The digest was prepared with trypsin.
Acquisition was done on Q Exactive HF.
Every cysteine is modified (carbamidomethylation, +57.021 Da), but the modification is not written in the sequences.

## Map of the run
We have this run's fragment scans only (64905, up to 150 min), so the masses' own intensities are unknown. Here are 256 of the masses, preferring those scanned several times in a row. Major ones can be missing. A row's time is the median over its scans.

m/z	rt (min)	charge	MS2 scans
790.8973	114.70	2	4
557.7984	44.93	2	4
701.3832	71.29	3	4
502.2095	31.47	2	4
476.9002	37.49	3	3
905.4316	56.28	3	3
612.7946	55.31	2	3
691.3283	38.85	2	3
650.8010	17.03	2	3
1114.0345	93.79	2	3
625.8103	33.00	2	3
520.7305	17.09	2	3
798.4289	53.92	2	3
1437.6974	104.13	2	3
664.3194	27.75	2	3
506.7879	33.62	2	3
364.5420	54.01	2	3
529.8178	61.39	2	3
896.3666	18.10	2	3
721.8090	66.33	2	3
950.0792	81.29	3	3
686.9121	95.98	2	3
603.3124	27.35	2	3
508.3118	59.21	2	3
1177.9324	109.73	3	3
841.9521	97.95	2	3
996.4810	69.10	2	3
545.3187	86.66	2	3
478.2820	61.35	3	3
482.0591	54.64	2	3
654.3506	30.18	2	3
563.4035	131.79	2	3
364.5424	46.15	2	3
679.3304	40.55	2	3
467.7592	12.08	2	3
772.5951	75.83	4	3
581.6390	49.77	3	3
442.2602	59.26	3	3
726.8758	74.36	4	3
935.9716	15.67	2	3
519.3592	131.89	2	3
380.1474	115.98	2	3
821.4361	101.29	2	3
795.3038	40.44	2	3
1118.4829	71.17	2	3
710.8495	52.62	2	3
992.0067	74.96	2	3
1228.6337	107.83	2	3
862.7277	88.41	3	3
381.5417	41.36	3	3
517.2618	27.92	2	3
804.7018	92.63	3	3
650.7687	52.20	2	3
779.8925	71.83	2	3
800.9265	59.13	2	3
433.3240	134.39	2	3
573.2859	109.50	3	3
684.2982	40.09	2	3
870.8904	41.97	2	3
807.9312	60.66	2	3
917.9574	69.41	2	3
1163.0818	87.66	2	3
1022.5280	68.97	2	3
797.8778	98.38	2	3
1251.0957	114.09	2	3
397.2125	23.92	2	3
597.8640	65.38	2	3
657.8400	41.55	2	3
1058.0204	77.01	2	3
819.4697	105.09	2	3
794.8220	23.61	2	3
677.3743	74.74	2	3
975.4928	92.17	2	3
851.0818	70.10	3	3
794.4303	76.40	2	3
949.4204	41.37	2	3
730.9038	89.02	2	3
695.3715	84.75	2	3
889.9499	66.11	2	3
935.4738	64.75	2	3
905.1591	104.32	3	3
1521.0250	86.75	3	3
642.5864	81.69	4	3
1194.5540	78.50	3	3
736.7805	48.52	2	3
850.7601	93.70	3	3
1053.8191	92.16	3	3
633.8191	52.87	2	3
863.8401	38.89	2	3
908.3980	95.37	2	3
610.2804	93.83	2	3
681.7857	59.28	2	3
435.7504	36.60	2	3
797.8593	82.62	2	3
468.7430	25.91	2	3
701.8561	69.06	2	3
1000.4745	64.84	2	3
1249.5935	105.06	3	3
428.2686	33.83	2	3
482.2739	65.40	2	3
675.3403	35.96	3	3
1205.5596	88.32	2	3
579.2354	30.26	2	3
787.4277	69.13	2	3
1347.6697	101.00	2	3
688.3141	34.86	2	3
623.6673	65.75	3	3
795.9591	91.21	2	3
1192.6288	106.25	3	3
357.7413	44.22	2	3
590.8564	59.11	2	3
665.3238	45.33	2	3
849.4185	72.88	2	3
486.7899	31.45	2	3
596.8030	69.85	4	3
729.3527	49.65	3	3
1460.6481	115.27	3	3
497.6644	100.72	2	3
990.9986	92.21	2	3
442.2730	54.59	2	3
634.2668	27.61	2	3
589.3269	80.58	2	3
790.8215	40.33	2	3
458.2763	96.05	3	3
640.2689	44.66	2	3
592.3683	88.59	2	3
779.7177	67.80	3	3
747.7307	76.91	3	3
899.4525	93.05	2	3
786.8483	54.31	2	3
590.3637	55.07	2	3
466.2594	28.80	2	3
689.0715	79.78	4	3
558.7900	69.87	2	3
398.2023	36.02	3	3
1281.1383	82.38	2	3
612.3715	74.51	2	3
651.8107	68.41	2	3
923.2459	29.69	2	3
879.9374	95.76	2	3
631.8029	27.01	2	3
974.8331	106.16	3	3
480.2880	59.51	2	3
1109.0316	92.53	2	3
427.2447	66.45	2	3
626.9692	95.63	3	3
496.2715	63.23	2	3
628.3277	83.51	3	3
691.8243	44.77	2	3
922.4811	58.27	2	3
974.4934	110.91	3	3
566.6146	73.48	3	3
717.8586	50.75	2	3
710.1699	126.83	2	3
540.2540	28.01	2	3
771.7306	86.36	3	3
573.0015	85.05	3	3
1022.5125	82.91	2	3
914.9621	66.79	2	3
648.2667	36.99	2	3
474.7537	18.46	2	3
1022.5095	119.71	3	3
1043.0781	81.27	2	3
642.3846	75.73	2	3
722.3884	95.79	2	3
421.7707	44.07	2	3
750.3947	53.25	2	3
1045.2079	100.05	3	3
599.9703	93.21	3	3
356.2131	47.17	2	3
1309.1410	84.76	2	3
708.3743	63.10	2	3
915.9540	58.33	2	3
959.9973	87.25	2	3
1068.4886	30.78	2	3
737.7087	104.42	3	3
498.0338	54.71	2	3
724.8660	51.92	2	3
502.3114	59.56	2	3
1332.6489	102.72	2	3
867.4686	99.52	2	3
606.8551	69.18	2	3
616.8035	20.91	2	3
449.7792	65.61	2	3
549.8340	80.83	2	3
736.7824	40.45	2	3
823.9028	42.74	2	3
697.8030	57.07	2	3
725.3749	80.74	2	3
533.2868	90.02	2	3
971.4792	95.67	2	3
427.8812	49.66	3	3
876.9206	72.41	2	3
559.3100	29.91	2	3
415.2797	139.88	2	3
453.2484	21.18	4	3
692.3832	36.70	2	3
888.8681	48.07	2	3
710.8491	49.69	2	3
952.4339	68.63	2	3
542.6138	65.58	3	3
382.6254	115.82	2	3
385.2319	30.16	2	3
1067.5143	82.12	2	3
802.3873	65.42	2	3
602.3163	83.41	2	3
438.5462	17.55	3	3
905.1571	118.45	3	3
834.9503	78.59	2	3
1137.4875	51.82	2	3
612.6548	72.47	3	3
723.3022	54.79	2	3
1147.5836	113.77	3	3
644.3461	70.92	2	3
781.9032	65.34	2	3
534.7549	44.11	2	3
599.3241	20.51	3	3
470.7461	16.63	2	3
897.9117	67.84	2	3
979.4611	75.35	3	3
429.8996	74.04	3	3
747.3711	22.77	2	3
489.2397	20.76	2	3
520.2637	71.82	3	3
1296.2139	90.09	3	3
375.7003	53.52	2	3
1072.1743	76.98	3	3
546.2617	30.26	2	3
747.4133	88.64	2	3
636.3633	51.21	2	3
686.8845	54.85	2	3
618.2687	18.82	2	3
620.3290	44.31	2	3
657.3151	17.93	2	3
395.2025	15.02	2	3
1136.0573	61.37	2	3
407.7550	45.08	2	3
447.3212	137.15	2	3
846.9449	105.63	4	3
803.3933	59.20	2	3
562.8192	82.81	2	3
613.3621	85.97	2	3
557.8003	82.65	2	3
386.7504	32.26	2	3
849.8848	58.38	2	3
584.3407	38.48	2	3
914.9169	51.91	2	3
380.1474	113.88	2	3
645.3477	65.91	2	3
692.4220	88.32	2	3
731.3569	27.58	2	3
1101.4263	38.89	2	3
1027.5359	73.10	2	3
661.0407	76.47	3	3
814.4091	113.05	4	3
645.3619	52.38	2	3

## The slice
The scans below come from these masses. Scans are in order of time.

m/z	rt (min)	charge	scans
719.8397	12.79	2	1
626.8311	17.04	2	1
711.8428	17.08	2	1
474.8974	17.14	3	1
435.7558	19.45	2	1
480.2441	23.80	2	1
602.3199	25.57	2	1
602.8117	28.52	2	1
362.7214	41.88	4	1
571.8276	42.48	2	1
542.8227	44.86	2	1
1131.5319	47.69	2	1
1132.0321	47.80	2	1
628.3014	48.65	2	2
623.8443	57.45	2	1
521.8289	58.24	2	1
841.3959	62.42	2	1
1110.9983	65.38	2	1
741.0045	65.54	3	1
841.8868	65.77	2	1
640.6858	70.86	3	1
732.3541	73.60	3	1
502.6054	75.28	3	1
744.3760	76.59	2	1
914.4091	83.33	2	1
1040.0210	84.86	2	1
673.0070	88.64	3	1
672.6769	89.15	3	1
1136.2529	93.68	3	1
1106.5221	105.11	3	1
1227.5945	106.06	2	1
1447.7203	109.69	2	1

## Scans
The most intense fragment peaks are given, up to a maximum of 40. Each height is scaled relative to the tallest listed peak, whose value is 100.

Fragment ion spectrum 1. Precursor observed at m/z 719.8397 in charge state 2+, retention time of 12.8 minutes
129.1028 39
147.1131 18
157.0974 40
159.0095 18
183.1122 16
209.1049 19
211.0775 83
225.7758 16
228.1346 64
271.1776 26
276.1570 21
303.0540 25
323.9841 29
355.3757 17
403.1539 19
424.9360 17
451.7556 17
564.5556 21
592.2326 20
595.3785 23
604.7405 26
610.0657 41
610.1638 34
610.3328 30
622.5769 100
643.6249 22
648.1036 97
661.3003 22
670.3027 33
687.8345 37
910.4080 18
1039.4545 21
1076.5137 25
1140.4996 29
Candidate peptides:
#1 VGAATETEM[Oxidation]KEEK: 99%
Interpreted peaks: {"129.1028": "a2", "147.1131": "y1", "157.0974": "b2", "228.1346": "b3", "276.1570": "y2", "661.3003": "y12-H2O++", "670.3027": "y12++", "910.4080": "y7", "1039.4545": "y8", "1076.5137": "y9-CH4SO", "1140.4996": "y9"}

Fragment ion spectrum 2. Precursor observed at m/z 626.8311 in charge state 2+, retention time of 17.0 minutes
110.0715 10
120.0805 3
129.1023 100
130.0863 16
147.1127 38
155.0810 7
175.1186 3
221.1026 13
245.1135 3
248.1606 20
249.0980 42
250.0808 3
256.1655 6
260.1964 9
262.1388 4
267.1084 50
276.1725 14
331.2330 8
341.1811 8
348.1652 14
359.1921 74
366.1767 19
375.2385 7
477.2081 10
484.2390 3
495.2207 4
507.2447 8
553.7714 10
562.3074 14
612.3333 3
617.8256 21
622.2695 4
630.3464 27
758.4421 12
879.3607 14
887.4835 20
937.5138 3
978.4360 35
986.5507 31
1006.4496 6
Candidate peptides:
#1 EHVEKPSDALK: 99%
Interpreted peaks: {"110.0715": "H immonium", "129.1023": "y1-H2O", "130.0863": "y1-NH3", "147.1127": "y1", "249.0980": "b2-H2O", "260.1964": "y2", "267.1084": "b2", "331.2330": "y3", "348.1652": "b3-H2O", "366.1767": "b3", "477.2081": "b4-H2O", "484.2390": "internal PSDAL", "495.2207": "b4", "553.7714": "b10++", "562.3074": "y10++", "612.3333": "y6-H2O", "617.8256": "prec-H2O++", "630.3464": "y6", "758.4421": "y7", "887.4835": "y8", "986.5507": "y9"}

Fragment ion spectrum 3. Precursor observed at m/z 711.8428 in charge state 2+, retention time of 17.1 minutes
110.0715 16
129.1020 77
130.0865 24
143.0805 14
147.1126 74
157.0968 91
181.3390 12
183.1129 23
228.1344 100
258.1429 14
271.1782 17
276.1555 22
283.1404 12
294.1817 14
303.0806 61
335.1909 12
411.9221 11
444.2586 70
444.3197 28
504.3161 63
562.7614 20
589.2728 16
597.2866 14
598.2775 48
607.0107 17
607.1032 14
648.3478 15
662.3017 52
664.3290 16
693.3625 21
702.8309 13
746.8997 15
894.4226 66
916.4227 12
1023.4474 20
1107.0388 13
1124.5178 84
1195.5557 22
Compared with scan 1, this peptide measures about 15.99 Da lighter. Shared peaks include scan 1's b2, b3, y1 and y2. Moved by the same mass, divided by the ion's charge: scan 1's y7 to 894.4226, y9 to 1124.5178, y12++ to 662.3017.
Candidate peptides:
#1 VGAATETEMKEEK: 99%
Interpreted peaks: {"129.1020": "a2", "130.0865": "y1-NH3", "143.0805": "internal AA", "147.1126": "y1", "157.0968": "b2", "228.1344": "b3", "258.1429": "y2-H2O", "276.1555": "y2", "562.7614": "y9++", "589.2728": "y10-H2O++", "598.2775": "y10++", "662.3017": "y12++", "664.3290": "y5", "702.8309": "prec-H2O++", "894.4226": "y7", "1124.5178": "y9", "1195.5557": "y10"}

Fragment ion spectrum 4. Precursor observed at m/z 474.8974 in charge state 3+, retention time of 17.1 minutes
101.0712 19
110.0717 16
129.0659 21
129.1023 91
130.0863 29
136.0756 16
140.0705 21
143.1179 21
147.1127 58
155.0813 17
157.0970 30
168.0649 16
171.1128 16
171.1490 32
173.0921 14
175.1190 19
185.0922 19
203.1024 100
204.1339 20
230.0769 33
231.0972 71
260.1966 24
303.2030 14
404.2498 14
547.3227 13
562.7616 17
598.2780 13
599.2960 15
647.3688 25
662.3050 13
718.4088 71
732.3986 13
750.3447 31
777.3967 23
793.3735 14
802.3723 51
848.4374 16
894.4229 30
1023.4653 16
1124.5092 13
Same neutral mass as scan 3, in a different charge state and at about the same time. Shared peaks include that scan's b2, y1, y7, y9, y9++, y10++ and y12++.
Candidate peptides:
#1 VGAATETEMKEEK: 99%
Interpreted peaks: {"129.1023": "a2", "130.0863": "y1-NH3", "147.1127": "y1", "157.0970": "b2", "203.1024": "y3++", "562.7616": "y9++", "598.2780": "y10++", "662.3050": "y12++", "793.3735": "y6", "894.4229": "y7", "1023.4653": "y8", "1124.5092": "y9"}

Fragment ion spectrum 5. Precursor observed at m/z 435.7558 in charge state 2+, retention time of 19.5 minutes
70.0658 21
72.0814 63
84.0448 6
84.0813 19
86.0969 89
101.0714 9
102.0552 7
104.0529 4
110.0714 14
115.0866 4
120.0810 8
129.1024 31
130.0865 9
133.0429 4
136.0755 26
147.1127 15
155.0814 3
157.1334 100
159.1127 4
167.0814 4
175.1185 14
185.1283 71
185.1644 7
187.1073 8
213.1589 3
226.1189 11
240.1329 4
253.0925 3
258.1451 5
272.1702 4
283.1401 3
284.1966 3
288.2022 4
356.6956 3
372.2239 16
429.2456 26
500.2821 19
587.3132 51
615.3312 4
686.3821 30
Candidate peptides:
#1 ALVSAGPQK: 99%
Interpreted peaks: {"70.0658": "P immonium", "72.0814": "V immonium", "84.0448": "Q-NH3 immonium", "84.0813": "K-NH3 immonium", "86.0969": "L/I immonium", "101.0714": "Q immonium", "129.1024": "y1-H2O", "130.0865": "y1-NH3", "147.1127": "y1", "155.0814": "internal GP", "157.1334": "a2", "159.1127": "internal VS-CO", "185.1283": "b2", "185.1644": "internal LV-CO", "187.1073": "internal VS", "213.1589": "internal LV", "226.1189": "internal PQ", "258.1451": "y2-NH3", "283.1401": "internal GPQ", "284.1966": "b3", "372.2239": "y3", "429.2456": "y4", "500.2821": "y5", "587.3132": "y6", "686.3821": "y7"}

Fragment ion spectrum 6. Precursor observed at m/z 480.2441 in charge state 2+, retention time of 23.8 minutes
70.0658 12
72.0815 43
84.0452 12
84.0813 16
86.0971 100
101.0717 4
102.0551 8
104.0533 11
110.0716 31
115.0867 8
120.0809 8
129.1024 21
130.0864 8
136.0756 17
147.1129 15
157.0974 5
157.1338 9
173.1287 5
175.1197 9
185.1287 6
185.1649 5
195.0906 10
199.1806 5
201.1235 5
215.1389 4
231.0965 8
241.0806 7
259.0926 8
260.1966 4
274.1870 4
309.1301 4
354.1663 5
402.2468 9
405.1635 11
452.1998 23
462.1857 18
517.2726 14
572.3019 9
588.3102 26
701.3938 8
Candidate peptides:
#1 EEIADQVR: 99%
Interpreted peaks: {"72.0815": "V immonium", "84.0452": "E-H2O immonium", "86.0971": "L/I immonium", "101.0717": "Q immonium", "102.0551": "a1", "157.1338": "internal IA-CO", "175.1197": "y1", "185.1287": "internal IA", "231.0965": "a2", "241.0806": "b2-H2O", "259.0926": "b2", "274.1870": "y2", "354.1663": "b3-H2O", "402.2468": "y3", "517.2726": "y4", "588.3102": "y5", "701.3938": "y6"}

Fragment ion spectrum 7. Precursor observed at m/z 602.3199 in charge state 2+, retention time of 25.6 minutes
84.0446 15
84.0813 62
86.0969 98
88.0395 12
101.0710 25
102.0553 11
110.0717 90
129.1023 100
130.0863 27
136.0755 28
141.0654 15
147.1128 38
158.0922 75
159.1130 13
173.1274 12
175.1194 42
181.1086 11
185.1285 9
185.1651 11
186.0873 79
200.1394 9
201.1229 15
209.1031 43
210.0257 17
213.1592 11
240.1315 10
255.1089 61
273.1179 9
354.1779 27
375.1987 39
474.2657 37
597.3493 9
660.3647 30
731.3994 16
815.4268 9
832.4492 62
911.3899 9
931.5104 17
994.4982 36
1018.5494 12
Candidate peptides:
#1 NASVTASVVGNGK: 99%
Interpreted peaks: {"84.0813": "K-NH3 immonium", "129.1023": "y1-H2O", "130.0863": "y1-NH3", "147.1128": "y1", "158.0922": "a2", "173.1274": "internal VT-CO", "186.0873": "b2", "201.1229": "internal VT", "255.1089": "b3-H2O", "273.1179": "b3", "354.1779": "b4-H2O", "375.1987": "y4", "474.2657": "y5", "660.3647": "y7", "731.3994": "y8", "815.4268": "y9-NH3", "832.4492": "y9", "931.5104": "y10", "1018.5494": "y11"}

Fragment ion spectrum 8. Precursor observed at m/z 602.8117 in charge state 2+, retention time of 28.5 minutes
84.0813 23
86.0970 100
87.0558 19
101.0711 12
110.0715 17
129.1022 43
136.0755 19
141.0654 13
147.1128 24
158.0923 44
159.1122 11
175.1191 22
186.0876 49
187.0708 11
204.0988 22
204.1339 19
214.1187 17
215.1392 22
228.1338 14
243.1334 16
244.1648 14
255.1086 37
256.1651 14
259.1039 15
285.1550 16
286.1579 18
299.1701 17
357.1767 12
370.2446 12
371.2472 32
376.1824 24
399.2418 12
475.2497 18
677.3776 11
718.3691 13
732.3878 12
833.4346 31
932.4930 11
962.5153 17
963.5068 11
Relative to scan 7, this peptide measures about 0.98 Da heavier. Shared peaks include scan 7's b2 and y1. Moved by the same mass: scan 7's y4 to 376.1824, y5 to 475.2497, y8 to 732.3878, y9 to 833.4346.
Candidate peptides:
#1 NASVTASVVGN[Deamidated]GK: 98%
Interpreted peaks: {"84.0813": "K-NH3 immonium", "87.0558": "a1", "129.1022": "y1-H2O", "147.1128": "y1", "158.0923": "a2", "186.0876": "b2", "204.1339": "y2", "255.1086": "b3-H2O", "256.1651": "internal VVG", "376.1824": "y4", "475.2497": "y5", "732.3878": "y8", "833.4346": "y9"}

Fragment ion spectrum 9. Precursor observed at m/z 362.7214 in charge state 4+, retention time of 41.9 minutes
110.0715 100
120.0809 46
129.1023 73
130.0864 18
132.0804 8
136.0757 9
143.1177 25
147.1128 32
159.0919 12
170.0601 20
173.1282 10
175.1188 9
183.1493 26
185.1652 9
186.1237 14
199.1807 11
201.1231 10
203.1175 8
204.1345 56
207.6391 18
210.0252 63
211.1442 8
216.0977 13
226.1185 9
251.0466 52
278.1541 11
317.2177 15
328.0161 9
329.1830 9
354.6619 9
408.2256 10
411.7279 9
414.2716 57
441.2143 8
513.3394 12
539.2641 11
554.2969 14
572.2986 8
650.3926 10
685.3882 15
Candidate peptides:
#1 LDKTNIIHVPIGK: 99%
Interpreted peaks: {"110.0715": "H immonium", "129.1023": "y1-H2O", "130.0864": "y1-NH3", "147.1128": "y1", "183.1493": "internal PI-CO", "186.1237": "y2-H2O", "201.1231": "a2", "204.1345": "y2", "207.6391": "y4++", "211.1442": "internal PI", "216.0977": "internal TN", "317.2177": "y3", "329.1830": "internal TNI", "414.2716": "y4", "513.3394": "y5", "554.2969": "b5-H2O", "572.2986": "b5", "650.3926": "y6", "685.3882": "b6"}

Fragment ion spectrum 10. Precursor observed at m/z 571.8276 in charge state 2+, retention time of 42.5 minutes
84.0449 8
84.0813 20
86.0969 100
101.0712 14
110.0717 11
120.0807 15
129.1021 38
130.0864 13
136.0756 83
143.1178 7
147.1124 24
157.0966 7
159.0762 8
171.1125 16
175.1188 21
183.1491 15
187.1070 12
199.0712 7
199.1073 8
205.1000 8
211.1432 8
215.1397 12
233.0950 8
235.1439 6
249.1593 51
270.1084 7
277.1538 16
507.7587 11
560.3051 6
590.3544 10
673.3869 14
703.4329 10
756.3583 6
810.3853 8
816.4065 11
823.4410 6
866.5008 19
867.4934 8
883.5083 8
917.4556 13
Candidate peptides:
#1 TGTPIIADGGIK: 85%
Interpreted peaks: {"84.0813": "K-NH3 immonium", "86.0969": "L/I immonium", "129.1021": "y1-H2O", "130.0864": "y1-NH3", "147.1124": "y1", "159.0762": "b2", "560.3051": "y6", "673.3869": "y7", "866.5008": "y9-NH3"}

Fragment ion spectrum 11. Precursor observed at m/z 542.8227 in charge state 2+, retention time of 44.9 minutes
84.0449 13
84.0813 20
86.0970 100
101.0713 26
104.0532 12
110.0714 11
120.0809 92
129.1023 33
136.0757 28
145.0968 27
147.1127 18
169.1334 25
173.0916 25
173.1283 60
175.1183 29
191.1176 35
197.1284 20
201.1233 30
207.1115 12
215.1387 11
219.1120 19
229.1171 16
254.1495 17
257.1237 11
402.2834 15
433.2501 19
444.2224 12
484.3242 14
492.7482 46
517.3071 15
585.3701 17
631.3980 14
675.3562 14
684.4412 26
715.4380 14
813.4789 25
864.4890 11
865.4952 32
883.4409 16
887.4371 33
Candidate peptides:
#1 AGQILIDGVAK: 50%
#2 TLGSANLPLAK: 10%
Different peptides fit this precursor.
Interpreted peaks for the first candidate: {"84.0449": "Q-NH3 immonium", "84.0813": "K-NH3 immonium", "86.0970": "L/I immonium", "101.0713": "a2", "129.1023": "y1-H2O", "147.1127": "y1", "201.1233": "y2-NH3", "257.1237": "b3", "715.4380": "y7"}

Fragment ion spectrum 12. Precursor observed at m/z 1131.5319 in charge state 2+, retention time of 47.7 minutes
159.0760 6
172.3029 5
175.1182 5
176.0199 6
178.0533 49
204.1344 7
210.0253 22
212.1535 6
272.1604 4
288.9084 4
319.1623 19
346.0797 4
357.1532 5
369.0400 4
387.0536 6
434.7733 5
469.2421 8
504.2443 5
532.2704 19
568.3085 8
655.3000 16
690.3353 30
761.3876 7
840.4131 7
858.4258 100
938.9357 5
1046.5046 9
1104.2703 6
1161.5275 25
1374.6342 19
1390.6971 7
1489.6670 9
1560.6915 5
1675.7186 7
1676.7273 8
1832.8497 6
Candidate peptides:
#1 SALGTGVDADGGVDSTPAGTNVDGK with an M+1 precursor: 99%
Interpreted peaks: {"159.0760": "b2", "204.1344": "y2", "272.1604": "b3", "319.1623": "y3", "469.2421": "b6-H2O", "532.2704": "y5", "568.3085": "b7-H2O", "690.3353": "y7", "761.3876": "y8", "840.4131": "y9-H2O", "858.4258": "y9", "1046.5046": "y11", "1161.5275": "y12", "1374.6342": "y15", "1489.6670": "y16", "1560.6915": "y17", "1675.7186": "y18", "1676.7273": "y18 isotope"}

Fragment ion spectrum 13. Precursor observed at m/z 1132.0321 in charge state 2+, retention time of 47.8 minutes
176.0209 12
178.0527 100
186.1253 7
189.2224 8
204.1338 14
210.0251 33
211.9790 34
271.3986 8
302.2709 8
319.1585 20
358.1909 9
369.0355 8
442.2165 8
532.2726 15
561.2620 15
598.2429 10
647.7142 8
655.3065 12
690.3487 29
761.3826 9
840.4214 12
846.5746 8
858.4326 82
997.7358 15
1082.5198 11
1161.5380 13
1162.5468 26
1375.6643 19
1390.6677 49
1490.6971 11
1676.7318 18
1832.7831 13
Candidate peptides:
#1 SALGTGVDADGGVDSTPAGTNVDGK with an M+2 precursor: 90%
Interpreted peaks: {"186.1253": "y2-H2O", "204.1338": "y2", "319.1585": "y3", "532.2726": "y5", "690.3487": "y7", "761.3826": "y8", "840.4214": "y9-H2O", "858.4326": "y9", "1082.5198": "b13-H2O", "1161.5380": "y12", "1162.5468": "y12 isotope"}

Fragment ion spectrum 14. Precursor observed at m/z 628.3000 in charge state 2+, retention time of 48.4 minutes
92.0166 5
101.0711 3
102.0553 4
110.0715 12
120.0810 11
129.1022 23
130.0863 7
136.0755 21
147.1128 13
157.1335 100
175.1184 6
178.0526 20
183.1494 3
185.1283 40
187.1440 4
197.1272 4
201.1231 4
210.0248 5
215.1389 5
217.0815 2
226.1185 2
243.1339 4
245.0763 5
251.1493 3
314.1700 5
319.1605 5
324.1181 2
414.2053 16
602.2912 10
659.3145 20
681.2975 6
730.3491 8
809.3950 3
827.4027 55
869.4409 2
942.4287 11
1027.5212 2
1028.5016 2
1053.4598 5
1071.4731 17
Candidate peptides:
#1 ALEDPAGPWGDK: 99%
Interpreted peaks: {"102.0553": "E immonium", "129.1022": "y1-H2O", "130.0863": "y1-NH3", "147.1128": "y1", "157.1335": "a2", "185.1283": "b2", "215.1389": "internal LE-CO", "217.0815": "internal ED-CO", "226.1185": "internal PAG", "243.1339": "internal LE", "245.0763": "internal ED", "314.1700": "b3", "319.1605": "y3", "414.2053": "y8++", "602.2912": "y5", "659.3145": "y6", "730.3491": "y7", "809.3950": "y8-H2O", "827.4027": "y8", "942.4287": "y9", "1053.4598": "y10-H2O", "1071.4731": "y10"}

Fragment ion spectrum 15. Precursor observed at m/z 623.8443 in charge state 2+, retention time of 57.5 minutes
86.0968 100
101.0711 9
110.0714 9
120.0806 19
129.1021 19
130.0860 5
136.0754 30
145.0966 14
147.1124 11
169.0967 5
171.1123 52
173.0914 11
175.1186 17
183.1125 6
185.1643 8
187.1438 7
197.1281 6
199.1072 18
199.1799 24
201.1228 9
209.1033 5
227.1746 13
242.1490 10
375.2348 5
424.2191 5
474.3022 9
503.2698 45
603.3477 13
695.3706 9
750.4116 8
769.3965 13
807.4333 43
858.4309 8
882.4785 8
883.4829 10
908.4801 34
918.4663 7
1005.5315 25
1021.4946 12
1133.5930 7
Candidate peptides:
#1 LGAPTGFEVTVR: 99%
Interpreted peaks: {"86.0968": "L/I immonium", "120.0806": "F immonium", "169.0967": "internal AP", "171.1123": "b2", "175.1186": "y1", "183.1125": "internal VT-H2O", "199.1072": "internal PT", "201.1228": "internal VT", "242.1490": "b3", "375.2348": "y3", "474.3022": "y4", "503.2698": "y9++", "603.3477": "y5", "750.4116": "y6", "807.4333": "y7", "908.4801": "y8", "1005.5315": "y9", "1133.5930": "y11"}

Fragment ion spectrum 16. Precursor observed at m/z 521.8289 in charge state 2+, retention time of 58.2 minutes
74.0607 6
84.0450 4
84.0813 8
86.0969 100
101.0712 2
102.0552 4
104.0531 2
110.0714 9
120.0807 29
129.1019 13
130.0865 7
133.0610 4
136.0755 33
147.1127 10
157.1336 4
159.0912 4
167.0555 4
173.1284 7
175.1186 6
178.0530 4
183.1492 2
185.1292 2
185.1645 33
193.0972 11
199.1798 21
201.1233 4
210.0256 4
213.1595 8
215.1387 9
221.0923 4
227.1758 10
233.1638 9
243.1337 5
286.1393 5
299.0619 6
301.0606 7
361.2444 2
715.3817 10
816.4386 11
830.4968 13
Candidate peptides:
#1 LVGEVIALTK: 90%
Interpreted peaks: {"74.0607": "T immonium", "84.0450": "E-H2O immonium", "84.0813": "K-NH3 immonium", "86.0969": "L/I immonium", "102.0552": "E immonium", "129.1019": "y1-H2O", "130.0865": "y1-NH3", "147.1127": "y1", "157.1336": "internal IA-CO", "185.1292": "internal IA", "185.1645": "a2", "213.1595": "b2", "215.1387": "internal LT", "286.1393": "internal VGE", "361.2444": "y3", "830.4968": "y8"}

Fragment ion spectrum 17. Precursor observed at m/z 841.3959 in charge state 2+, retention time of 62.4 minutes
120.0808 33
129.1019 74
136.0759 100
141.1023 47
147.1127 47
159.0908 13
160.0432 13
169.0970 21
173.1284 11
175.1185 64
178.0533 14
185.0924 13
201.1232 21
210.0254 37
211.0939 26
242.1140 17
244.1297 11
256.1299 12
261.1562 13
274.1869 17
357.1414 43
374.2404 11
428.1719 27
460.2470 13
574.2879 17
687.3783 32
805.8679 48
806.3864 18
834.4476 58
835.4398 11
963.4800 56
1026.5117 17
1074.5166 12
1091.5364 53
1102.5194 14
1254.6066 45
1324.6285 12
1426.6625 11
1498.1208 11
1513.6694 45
Candidate peptides:
#1 APSGDYQEFLNGEVR: 99%
Interpreted peaks: {"120.0808": "F immonium", "136.0759": "Y immonium", "141.1023": "a2", "169.0970": "b2", "175.1185": "y1", "185.0924": "internal PS", "242.1140": "internal PSG", "256.1299": "b3", "261.1562": "internal FL", "274.1869": "y2", "357.1414": "internal PSGD", "428.1719": "b5", "460.2470": "y4", "574.2879": "y5", "687.3783": "y6", "805.8679": "y14++", "834.4476": "y7", "963.4800": "y8", "1074.5166": "y9-NH3", "1091.5364": "y9", "1254.6066": "y10", "1426.6625": "y12", "1513.6694": "y13"}

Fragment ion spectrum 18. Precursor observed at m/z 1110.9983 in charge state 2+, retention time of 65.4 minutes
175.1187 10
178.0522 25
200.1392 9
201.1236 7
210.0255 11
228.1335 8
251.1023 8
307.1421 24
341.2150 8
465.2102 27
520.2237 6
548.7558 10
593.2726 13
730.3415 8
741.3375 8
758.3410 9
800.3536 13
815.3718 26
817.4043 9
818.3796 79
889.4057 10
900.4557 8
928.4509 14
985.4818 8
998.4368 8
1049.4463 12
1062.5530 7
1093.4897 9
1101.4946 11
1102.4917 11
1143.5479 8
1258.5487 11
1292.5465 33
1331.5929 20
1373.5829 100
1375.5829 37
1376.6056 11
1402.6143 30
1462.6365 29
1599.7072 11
Candidate peptides:
#1 DISGFTHGIGWCAPQQGTCK with an M+1 precursor: 99%
Interpreted peaks: {"201.1236": "a2", "228.1335": "internal GIG", "307.1421": "y2", "465.2102": "y4", "593.2726": "y5", "741.3375": "b14-H2O++", "758.3410": "b7", "800.3536": "y14++", "815.3718": "b8", "818.3796": "y7", "889.4057": "y8", "900.4557": "a9", "928.4509": "b9", "985.4818": "b10", "1049.4463": "y9", "1101.4946": "prec-H2O++", "1292.5465": "y11", "1331.5929": "b12", "1402.6143": "b13", "1462.6365": "y13", "1599.7072": "y14"}

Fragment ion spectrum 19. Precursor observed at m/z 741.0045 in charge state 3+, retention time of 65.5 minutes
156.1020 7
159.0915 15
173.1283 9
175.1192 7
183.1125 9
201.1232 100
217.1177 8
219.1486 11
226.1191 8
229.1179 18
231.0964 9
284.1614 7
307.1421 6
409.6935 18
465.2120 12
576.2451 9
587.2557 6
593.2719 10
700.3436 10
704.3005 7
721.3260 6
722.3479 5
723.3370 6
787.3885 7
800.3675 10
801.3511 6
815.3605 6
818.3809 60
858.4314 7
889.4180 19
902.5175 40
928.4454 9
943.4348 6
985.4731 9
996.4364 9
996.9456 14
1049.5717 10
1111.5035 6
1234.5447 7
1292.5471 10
Candidate peptides:
#1 DISGFTHGIGWCAPQQGTCK with an M+1 precursor: 99%
Interpreted peaks: {"159.0915": "W immonium", "201.1232": "a2", "226.1191": "internal PQ", "229.1179": "b2", "307.1421": "y2", "409.6935": "y7++", "465.2120": "y4", "576.2451": "y5-NH3", "593.2719": "y5", "704.3005": "y6-NH3", "721.3260": "y6", "800.3675": "y14++", "801.3511": "y7-NH3", "815.3605": "b8", "818.3809": "y7", "889.4180": "y8", "928.4454": "b9", "985.4731": "b10", "996.4364": "y18++", "996.9456": "y18++ isotope", "1292.5471": "y11"}

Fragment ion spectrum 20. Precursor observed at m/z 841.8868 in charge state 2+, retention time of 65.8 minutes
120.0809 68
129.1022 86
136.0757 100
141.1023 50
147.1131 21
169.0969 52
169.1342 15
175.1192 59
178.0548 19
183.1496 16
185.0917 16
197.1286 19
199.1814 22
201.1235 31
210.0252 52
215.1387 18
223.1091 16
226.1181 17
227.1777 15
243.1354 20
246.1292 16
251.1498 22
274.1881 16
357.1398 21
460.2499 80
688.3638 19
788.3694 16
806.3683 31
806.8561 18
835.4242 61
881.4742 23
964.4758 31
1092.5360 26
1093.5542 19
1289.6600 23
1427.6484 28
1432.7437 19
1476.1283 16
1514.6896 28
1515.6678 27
Compared with scan 17, this peptide measures about 0.98 Da heavier. The peaks in common include scan 17's b2, y1, y2 and y4. Shifted by that mass: that scan's y6 to 688.3638, y7 to 835.4242, y8 to 964.4758, y9 to 1092.5360, y12 to 1427.6484.
Candidate peptides:
#1 APSGDYQEFLN[Deamidated]GEVR: 98%
Interpreted peaks: {"120.0809": "F immonium", "136.0757": "Y immonium", "141.1023": "a2", "169.0969": "b2", "175.1192": "y1", "185.0917": "internal PS", "274.1881": "y2", "357.1398": "internal PSGD", "460.2499": "y4", "688.3638": "y6", "806.3683": "y14++", "835.4242": "y7", "964.4758": "y8", "1092.5360": "y9", "1427.6484": "y12", "1514.6896": "y13"}

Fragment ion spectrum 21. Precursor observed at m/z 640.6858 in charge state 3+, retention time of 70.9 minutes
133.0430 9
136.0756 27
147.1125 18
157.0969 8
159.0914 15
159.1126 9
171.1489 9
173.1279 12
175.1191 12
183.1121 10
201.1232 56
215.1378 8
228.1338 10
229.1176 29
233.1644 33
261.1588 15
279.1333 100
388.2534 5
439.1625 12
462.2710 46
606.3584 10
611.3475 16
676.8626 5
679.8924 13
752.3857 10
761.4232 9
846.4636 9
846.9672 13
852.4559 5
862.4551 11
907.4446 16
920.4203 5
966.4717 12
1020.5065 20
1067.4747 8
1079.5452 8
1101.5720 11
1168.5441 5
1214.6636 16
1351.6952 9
Candidate peptides:
#1 VEAGVLHLNEEVEIAGLK: 90%
Interpreted peaks: {"147.1125": "y1", "159.1126": "y3++", "201.1232": "a2", "228.1338": "internal AGV", "229.1176": "b2", "388.2534": "y4", "846.4636": "y16++", "846.9672": "y16++ isotope", "1101.5720": "y10", "1214.6636": "y11"}

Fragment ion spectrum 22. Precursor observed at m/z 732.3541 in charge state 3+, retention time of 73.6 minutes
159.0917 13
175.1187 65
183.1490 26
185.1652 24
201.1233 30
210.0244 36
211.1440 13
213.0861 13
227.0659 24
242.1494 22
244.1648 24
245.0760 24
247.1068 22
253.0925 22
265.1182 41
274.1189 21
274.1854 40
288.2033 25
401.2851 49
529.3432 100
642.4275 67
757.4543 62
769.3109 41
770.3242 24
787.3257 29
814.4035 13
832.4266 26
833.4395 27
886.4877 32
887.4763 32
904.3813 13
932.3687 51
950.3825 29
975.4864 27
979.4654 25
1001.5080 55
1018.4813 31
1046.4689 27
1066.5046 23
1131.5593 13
Candidate peptides:
#1 EYLEHDYLEDEDIQIIR with an M+2 precursor: 99%
Interpreted peaks: {"175.1187": "y1", "227.0659": "internal ED-H2O", "242.1494": "internal IQ", "245.0760": "internal ED", "253.0925": "internal HD", "265.1182": "a2", "288.2033": "y2", "401.2851": "y3", "529.3432": "y4", "642.4275": "y5", "757.4543": "y6", "769.3109": "b6-H2O", "787.3257": "b6", "886.4877": "y7", "932.3687": "b7-H2O", "950.3825": "b7", "1001.5080": "y8"}

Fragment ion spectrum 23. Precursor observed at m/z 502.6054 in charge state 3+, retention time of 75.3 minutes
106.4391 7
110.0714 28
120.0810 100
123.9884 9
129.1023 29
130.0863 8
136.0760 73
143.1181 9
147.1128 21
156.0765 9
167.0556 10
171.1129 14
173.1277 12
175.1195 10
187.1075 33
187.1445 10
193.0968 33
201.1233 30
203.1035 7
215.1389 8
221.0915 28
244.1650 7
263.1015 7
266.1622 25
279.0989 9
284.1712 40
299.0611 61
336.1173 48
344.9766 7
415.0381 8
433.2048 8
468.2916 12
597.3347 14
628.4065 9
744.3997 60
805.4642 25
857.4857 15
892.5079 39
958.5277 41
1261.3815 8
Candidate peptides:
#1 LGYDVTIFEALHK: 99%
Interpreted peaks: {"110.0714": "H immonium", "120.0810": "F immonium", "129.1023": "y1-H2O", "130.0863": "y1-NH3", "136.0760": "Y immonium", "143.1181": "a2", "147.1128": "y1", "171.1129": "b2", "173.1277": "internal VT-CO", "187.1445": "internal TI-CO", "193.0968": "internal GY-CO", "201.1233": "internal VT", "215.1389": "internal TI", "221.0915": "internal GY", "266.1622": "y2-H2O", "279.0989": "internal YD", "284.1712": "y2", "336.1173": "internal GYD", "468.2916": "y4", "597.3347": "y5", "744.3997": "y6", "857.4857": "y7", "958.5277": "y8"}

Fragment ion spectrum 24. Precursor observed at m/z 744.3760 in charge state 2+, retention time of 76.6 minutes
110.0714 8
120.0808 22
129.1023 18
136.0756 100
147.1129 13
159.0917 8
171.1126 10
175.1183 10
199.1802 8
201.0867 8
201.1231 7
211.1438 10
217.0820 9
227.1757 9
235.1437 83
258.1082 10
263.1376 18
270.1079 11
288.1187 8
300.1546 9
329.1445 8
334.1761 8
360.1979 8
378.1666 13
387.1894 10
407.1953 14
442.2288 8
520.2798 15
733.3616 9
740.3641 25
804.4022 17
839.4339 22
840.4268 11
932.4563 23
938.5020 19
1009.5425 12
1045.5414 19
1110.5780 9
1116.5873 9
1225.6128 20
Candidate peptides:
#1 YVDTAVVGYLMEK: 99%
Interpreted peaks: {"129.1023": "y1-H2O", "136.0756": "Y immonium", "147.1129": "y1", "171.1126": "internal AV", "217.0820": "internal DT", "235.1437": "a2", "263.1376": "b2", "270.1079": "internal DTA-H2O", "288.1187": "internal DTA", "334.1761": "internal GYL", "378.1666": "b3", "387.1894": "internal VDTA", "407.1953": "y3", "520.2798": "y4", "740.3641": "y6", "839.4339": "y7", "938.5020": "y8", "1009.5425": "y9", "1110.5780": "y10", "1225.6128": "y11"}

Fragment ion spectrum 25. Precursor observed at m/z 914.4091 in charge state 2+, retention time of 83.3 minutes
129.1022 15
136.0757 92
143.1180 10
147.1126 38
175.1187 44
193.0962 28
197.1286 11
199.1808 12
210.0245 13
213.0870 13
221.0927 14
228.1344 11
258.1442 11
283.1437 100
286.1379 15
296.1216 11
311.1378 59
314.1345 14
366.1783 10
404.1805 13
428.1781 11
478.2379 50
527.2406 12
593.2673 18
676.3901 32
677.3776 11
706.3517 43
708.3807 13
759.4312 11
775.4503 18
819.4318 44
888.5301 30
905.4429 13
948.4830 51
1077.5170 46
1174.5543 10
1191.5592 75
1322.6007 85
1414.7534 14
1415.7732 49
Candidate peptides:
#1 GYDGLMNEEIIDMTAR: 90%
Interpreted peaks: {"136.0757": "Y immonium", "175.1187": "y1", "193.0962": "a2", "221.0927": "b2", "286.1379": "internal DGL", "478.2379": "y4", "593.2673": "y5", "706.3517": "y6", "819.4318": "y7", "948.4830": "y8", "1077.5170": "y9", "1191.5592": "y10", "1322.6007": "y11"}

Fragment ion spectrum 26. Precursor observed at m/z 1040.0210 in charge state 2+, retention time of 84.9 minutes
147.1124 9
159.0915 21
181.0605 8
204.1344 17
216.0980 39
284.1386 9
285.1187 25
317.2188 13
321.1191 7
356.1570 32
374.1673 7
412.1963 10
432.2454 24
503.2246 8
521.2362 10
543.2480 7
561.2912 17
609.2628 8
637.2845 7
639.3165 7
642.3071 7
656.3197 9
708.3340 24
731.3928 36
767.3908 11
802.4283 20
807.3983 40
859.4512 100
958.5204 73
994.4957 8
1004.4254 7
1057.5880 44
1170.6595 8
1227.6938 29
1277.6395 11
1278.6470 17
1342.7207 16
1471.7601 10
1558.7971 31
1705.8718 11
Candidate peptides:
#1 SQSAFSEDGLVVGAGLEDLGK: 99%
Interpreted peaks: {"147.1124": "y1", "204.1344": "y2", "216.0980": "b2", "285.1187": "b3-H2O", "317.2188": "y3", "356.1570": "b4-H2O", "374.1673": "b4", "432.2454": "y4", "503.2246": "b5-H2O", "521.2362": "b5", "561.2912": "y5", "731.3928": "y7", "802.4283": "y8", "859.4512": "y9", "958.5204": "y10", "1004.4254": "b10-H2O", "1057.5880": "y11", "1227.6938": "y13", "1342.7207": "y14", "1471.7601": "y15", "1558.7971": "y16", "1705.8718": "y17"}

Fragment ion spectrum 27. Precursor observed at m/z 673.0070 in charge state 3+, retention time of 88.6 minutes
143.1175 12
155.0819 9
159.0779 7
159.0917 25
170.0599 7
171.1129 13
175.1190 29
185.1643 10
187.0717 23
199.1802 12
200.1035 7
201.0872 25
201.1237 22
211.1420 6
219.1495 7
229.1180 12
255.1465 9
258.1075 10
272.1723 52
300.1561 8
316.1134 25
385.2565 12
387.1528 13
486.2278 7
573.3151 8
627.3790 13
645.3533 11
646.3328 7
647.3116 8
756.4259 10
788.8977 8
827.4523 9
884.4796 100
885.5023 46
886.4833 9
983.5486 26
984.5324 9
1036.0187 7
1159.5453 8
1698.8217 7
Candidate peptides:
#1 ADEAVAAGAEFVGAEELIPR with an M+2 precursor: 99%
Interpreted peaks: {"143.1175": "internal AV-CO", "159.0779": "a2", "171.1129": "internal AV", "175.1190": "y1", "187.0717": "b2", "200.1035": "internal AAG", "201.0872": "internal EA", "211.1420": "internal IP", "255.1465": "y2-NH3", "258.1075": "internal GAE", "272.1723": "y2", "300.1561": "internal EAV", "316.1134": "b3", "385.2565": "y3", "387.1528": "b4", "486.2278": "b5", "627.3790": "y5", "756.4259": "y6", "827.4523": "y7", "884.4796": "y8", "983.5486": "y9"}

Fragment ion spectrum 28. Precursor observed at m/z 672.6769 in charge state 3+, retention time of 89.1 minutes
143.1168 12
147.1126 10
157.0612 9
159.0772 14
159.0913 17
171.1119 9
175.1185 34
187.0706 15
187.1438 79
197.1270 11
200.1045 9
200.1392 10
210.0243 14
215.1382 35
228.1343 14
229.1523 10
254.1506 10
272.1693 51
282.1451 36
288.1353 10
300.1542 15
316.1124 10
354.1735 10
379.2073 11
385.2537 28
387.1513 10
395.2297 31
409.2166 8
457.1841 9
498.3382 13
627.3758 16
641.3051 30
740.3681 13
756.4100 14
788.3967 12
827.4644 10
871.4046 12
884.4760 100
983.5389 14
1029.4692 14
Candidate peptides:
#1 ADEAVAAGAEFVGAEELIPR with an M+1 precursor: 99%
Interpreted peaks: {"143.1168": "internal AV-CO", "159.0772": "a2", "171.1119": "internal AV", "175.1185": "y1", "187.0706": "b2", "228.1343": "internal VGA", "272.1693": "y2", "282.1451": "internal EAV-H2O", "300.1542": "internal EAV", "316.1124": "b3", "385.2537": "y3", "387.1513": "b4", "498.3382": "y4", "627.3758": "y5", "756.4100": "y6", "827.4644": "y7", "884.4760": "y8", "983.5389": "y9"}

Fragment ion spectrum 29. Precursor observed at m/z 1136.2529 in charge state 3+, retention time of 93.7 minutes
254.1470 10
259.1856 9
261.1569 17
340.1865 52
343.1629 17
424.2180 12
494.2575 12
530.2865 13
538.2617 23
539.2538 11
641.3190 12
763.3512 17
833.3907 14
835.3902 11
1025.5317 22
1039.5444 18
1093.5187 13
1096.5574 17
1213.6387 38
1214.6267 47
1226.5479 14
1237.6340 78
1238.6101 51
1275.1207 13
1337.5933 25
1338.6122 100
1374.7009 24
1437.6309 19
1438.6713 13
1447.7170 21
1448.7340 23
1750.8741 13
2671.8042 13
Candidate peptides:
#1 TAPELFAQENIDGGLVGGASLKPDFGAIVNYNK with an M+1 precursor: 55%
Interpreted peaks: {"261.1569": "y2", "340.1865": "internal PEL", "343.1629": "internal NID", "424.2180": "y3", "494.2575": "b5-H2O", "538.2617": "y4", "641.3190": "b6-H2O", "1025.5317": "y9", "1096.5574": "y22++", "1214.6267": "b11", "1237.6340": "y11", "1447.7170": "y28++"}

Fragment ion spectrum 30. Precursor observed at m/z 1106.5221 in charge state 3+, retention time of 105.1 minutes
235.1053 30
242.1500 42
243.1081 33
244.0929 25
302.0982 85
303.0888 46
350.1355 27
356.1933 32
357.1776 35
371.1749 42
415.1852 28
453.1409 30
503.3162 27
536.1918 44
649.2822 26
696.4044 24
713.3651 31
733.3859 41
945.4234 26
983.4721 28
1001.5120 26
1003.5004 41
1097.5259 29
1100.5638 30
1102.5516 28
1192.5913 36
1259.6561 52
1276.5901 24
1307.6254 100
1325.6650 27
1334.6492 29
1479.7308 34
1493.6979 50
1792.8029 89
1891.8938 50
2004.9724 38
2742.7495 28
Candidate peptides:
#1 AYDGEIYECPIIVENEIDMMNALEDLKK with an M+2 precursor: 90%
Interpreted peaks: {"235.1053": "b2", "350.1355": "b3", "453.1409": "internal YEC", "503.3162": "y4", "536.1918": "b5", "649.2822": "b6", "1192.5913": "y10", "1307.6254": "y11", "1792.8029": "y15", "1891.8938": "y16", "2004.9724": "y17"}

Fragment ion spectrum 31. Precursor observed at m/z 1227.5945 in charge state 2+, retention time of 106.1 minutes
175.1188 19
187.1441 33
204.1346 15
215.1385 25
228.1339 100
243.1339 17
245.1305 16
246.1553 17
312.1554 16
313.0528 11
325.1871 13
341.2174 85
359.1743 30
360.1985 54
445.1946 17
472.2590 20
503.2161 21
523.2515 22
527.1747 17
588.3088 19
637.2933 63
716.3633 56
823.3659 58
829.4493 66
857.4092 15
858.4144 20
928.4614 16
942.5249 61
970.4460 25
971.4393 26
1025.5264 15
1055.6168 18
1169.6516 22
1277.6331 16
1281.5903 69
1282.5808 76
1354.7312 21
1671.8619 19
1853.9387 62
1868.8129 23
Candidate peptides:
#1 INLMLSSGQDLPDVFWNFGDGK with an M+1 precursor: 85%
Interpreted peaks: {"204.1346": "y2", "228.1339": "b2", "312.1554": "internal PDV", "341.2174": "b3", "359.1743": "internal NLM", "472.2590": "b4", "523.2515": "y5", "637.2933": "y6", "823.3659": "y7", "970.4460": "y8", "1281.5903": "y11"}

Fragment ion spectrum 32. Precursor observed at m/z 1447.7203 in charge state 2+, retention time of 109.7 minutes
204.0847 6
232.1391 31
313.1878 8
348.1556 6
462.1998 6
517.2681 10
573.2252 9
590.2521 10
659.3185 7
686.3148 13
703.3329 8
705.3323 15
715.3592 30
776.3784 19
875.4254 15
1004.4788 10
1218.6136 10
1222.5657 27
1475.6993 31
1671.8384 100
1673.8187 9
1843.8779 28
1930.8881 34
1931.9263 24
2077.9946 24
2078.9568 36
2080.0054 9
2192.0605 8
Candidate peptides:
#1 IPSYNQLFSGDPVWATLEVAGMGIDGR with an M+1 precursor: 90%
Interpreted peaks: {"232.1391": "y2", "348.1556": "internal PSY", "517.2681": "y5", "590.2521": "internal PSYNQ", "686.3148": "b6-NH3", "703.3329": "b6", "705.3323": "y7", "776.3784": "y8", "875.4254": "y9", "1004.4788": "y10", "1218.6136": "y12", "1222.5657": "b11", "1475.6993": "y14", "1671.8384": "y16", "1843.8779": "y18", "1930.8881": "y19", "2077.9946": "y20"}

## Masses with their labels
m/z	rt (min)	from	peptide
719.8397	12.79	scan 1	VGAATETEM[Oxidation]KEEK
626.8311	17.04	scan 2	EHVEKPSDALK
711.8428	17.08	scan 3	VGAATETEMKEEK
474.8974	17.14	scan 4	VGAATETEMKEEK
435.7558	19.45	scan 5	ALVSAGPQK
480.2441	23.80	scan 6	EEIADQVR
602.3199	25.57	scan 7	NASVTASVVGNGK
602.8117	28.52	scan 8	NASVTASVVGN[Deamidated]GK
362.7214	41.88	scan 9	LDKTNIIHVPIGK
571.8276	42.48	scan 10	TGTPIIADGGIK
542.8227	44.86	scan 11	AGQILIDGVAK (uncertain)
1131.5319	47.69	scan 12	SALGTGVDADGGVDSTPAGTNVDGK with an M+1 precursor
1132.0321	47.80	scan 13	SALGTGVDADGGVDSTPAGTNVDGK with an M+2 precursor
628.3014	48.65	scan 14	ALEDPAGPWGDK
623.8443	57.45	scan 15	LGAPTGFEVTVR
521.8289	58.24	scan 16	LVGEVIALTK
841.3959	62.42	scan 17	APSGDYQEFLNGEVR
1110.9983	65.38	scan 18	DISGFTHGIGWCAPQQGTCK with an M+1 precursor
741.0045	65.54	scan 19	DISGFTHGIGWCAPQQGTCK with an M+1 precursor
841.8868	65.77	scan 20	APSGDYQEFLN[Deamidated]GEVR
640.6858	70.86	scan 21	VEAGVLHLNEEVEIAGLK
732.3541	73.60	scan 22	EYLEHDYLEDEDIQIIR with an M+2 precursor
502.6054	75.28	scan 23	LGYDVTIFEALHK
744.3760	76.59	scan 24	YVDTAVVGYLMEK
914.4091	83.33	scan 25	GYDGLMNEEIIDMTAR
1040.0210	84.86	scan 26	SQSAFSEDGLVVGAGLEDLGK
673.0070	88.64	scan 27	ADEAVAAGAEFVGAEELIPR with an M+2 precursor
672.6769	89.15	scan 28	ADEAVAAGAEFVGAEELIPR with an M+1 precursor
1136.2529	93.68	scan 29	TAPELFAQENIDGGLVGGASLKPDFGAIVNYNK with an M+1 precursor (uncertain)
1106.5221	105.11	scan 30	AYDGEIYECPIIVENEIDMMNALEDLKK with an M+2 precursor
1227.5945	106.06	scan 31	INLMLSSGQDLPDVFWNFGDGK with an M+1 precursor
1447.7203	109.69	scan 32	IPSYNQLFSGDPVWATLEVAGMGIDGR with an M+1 precursor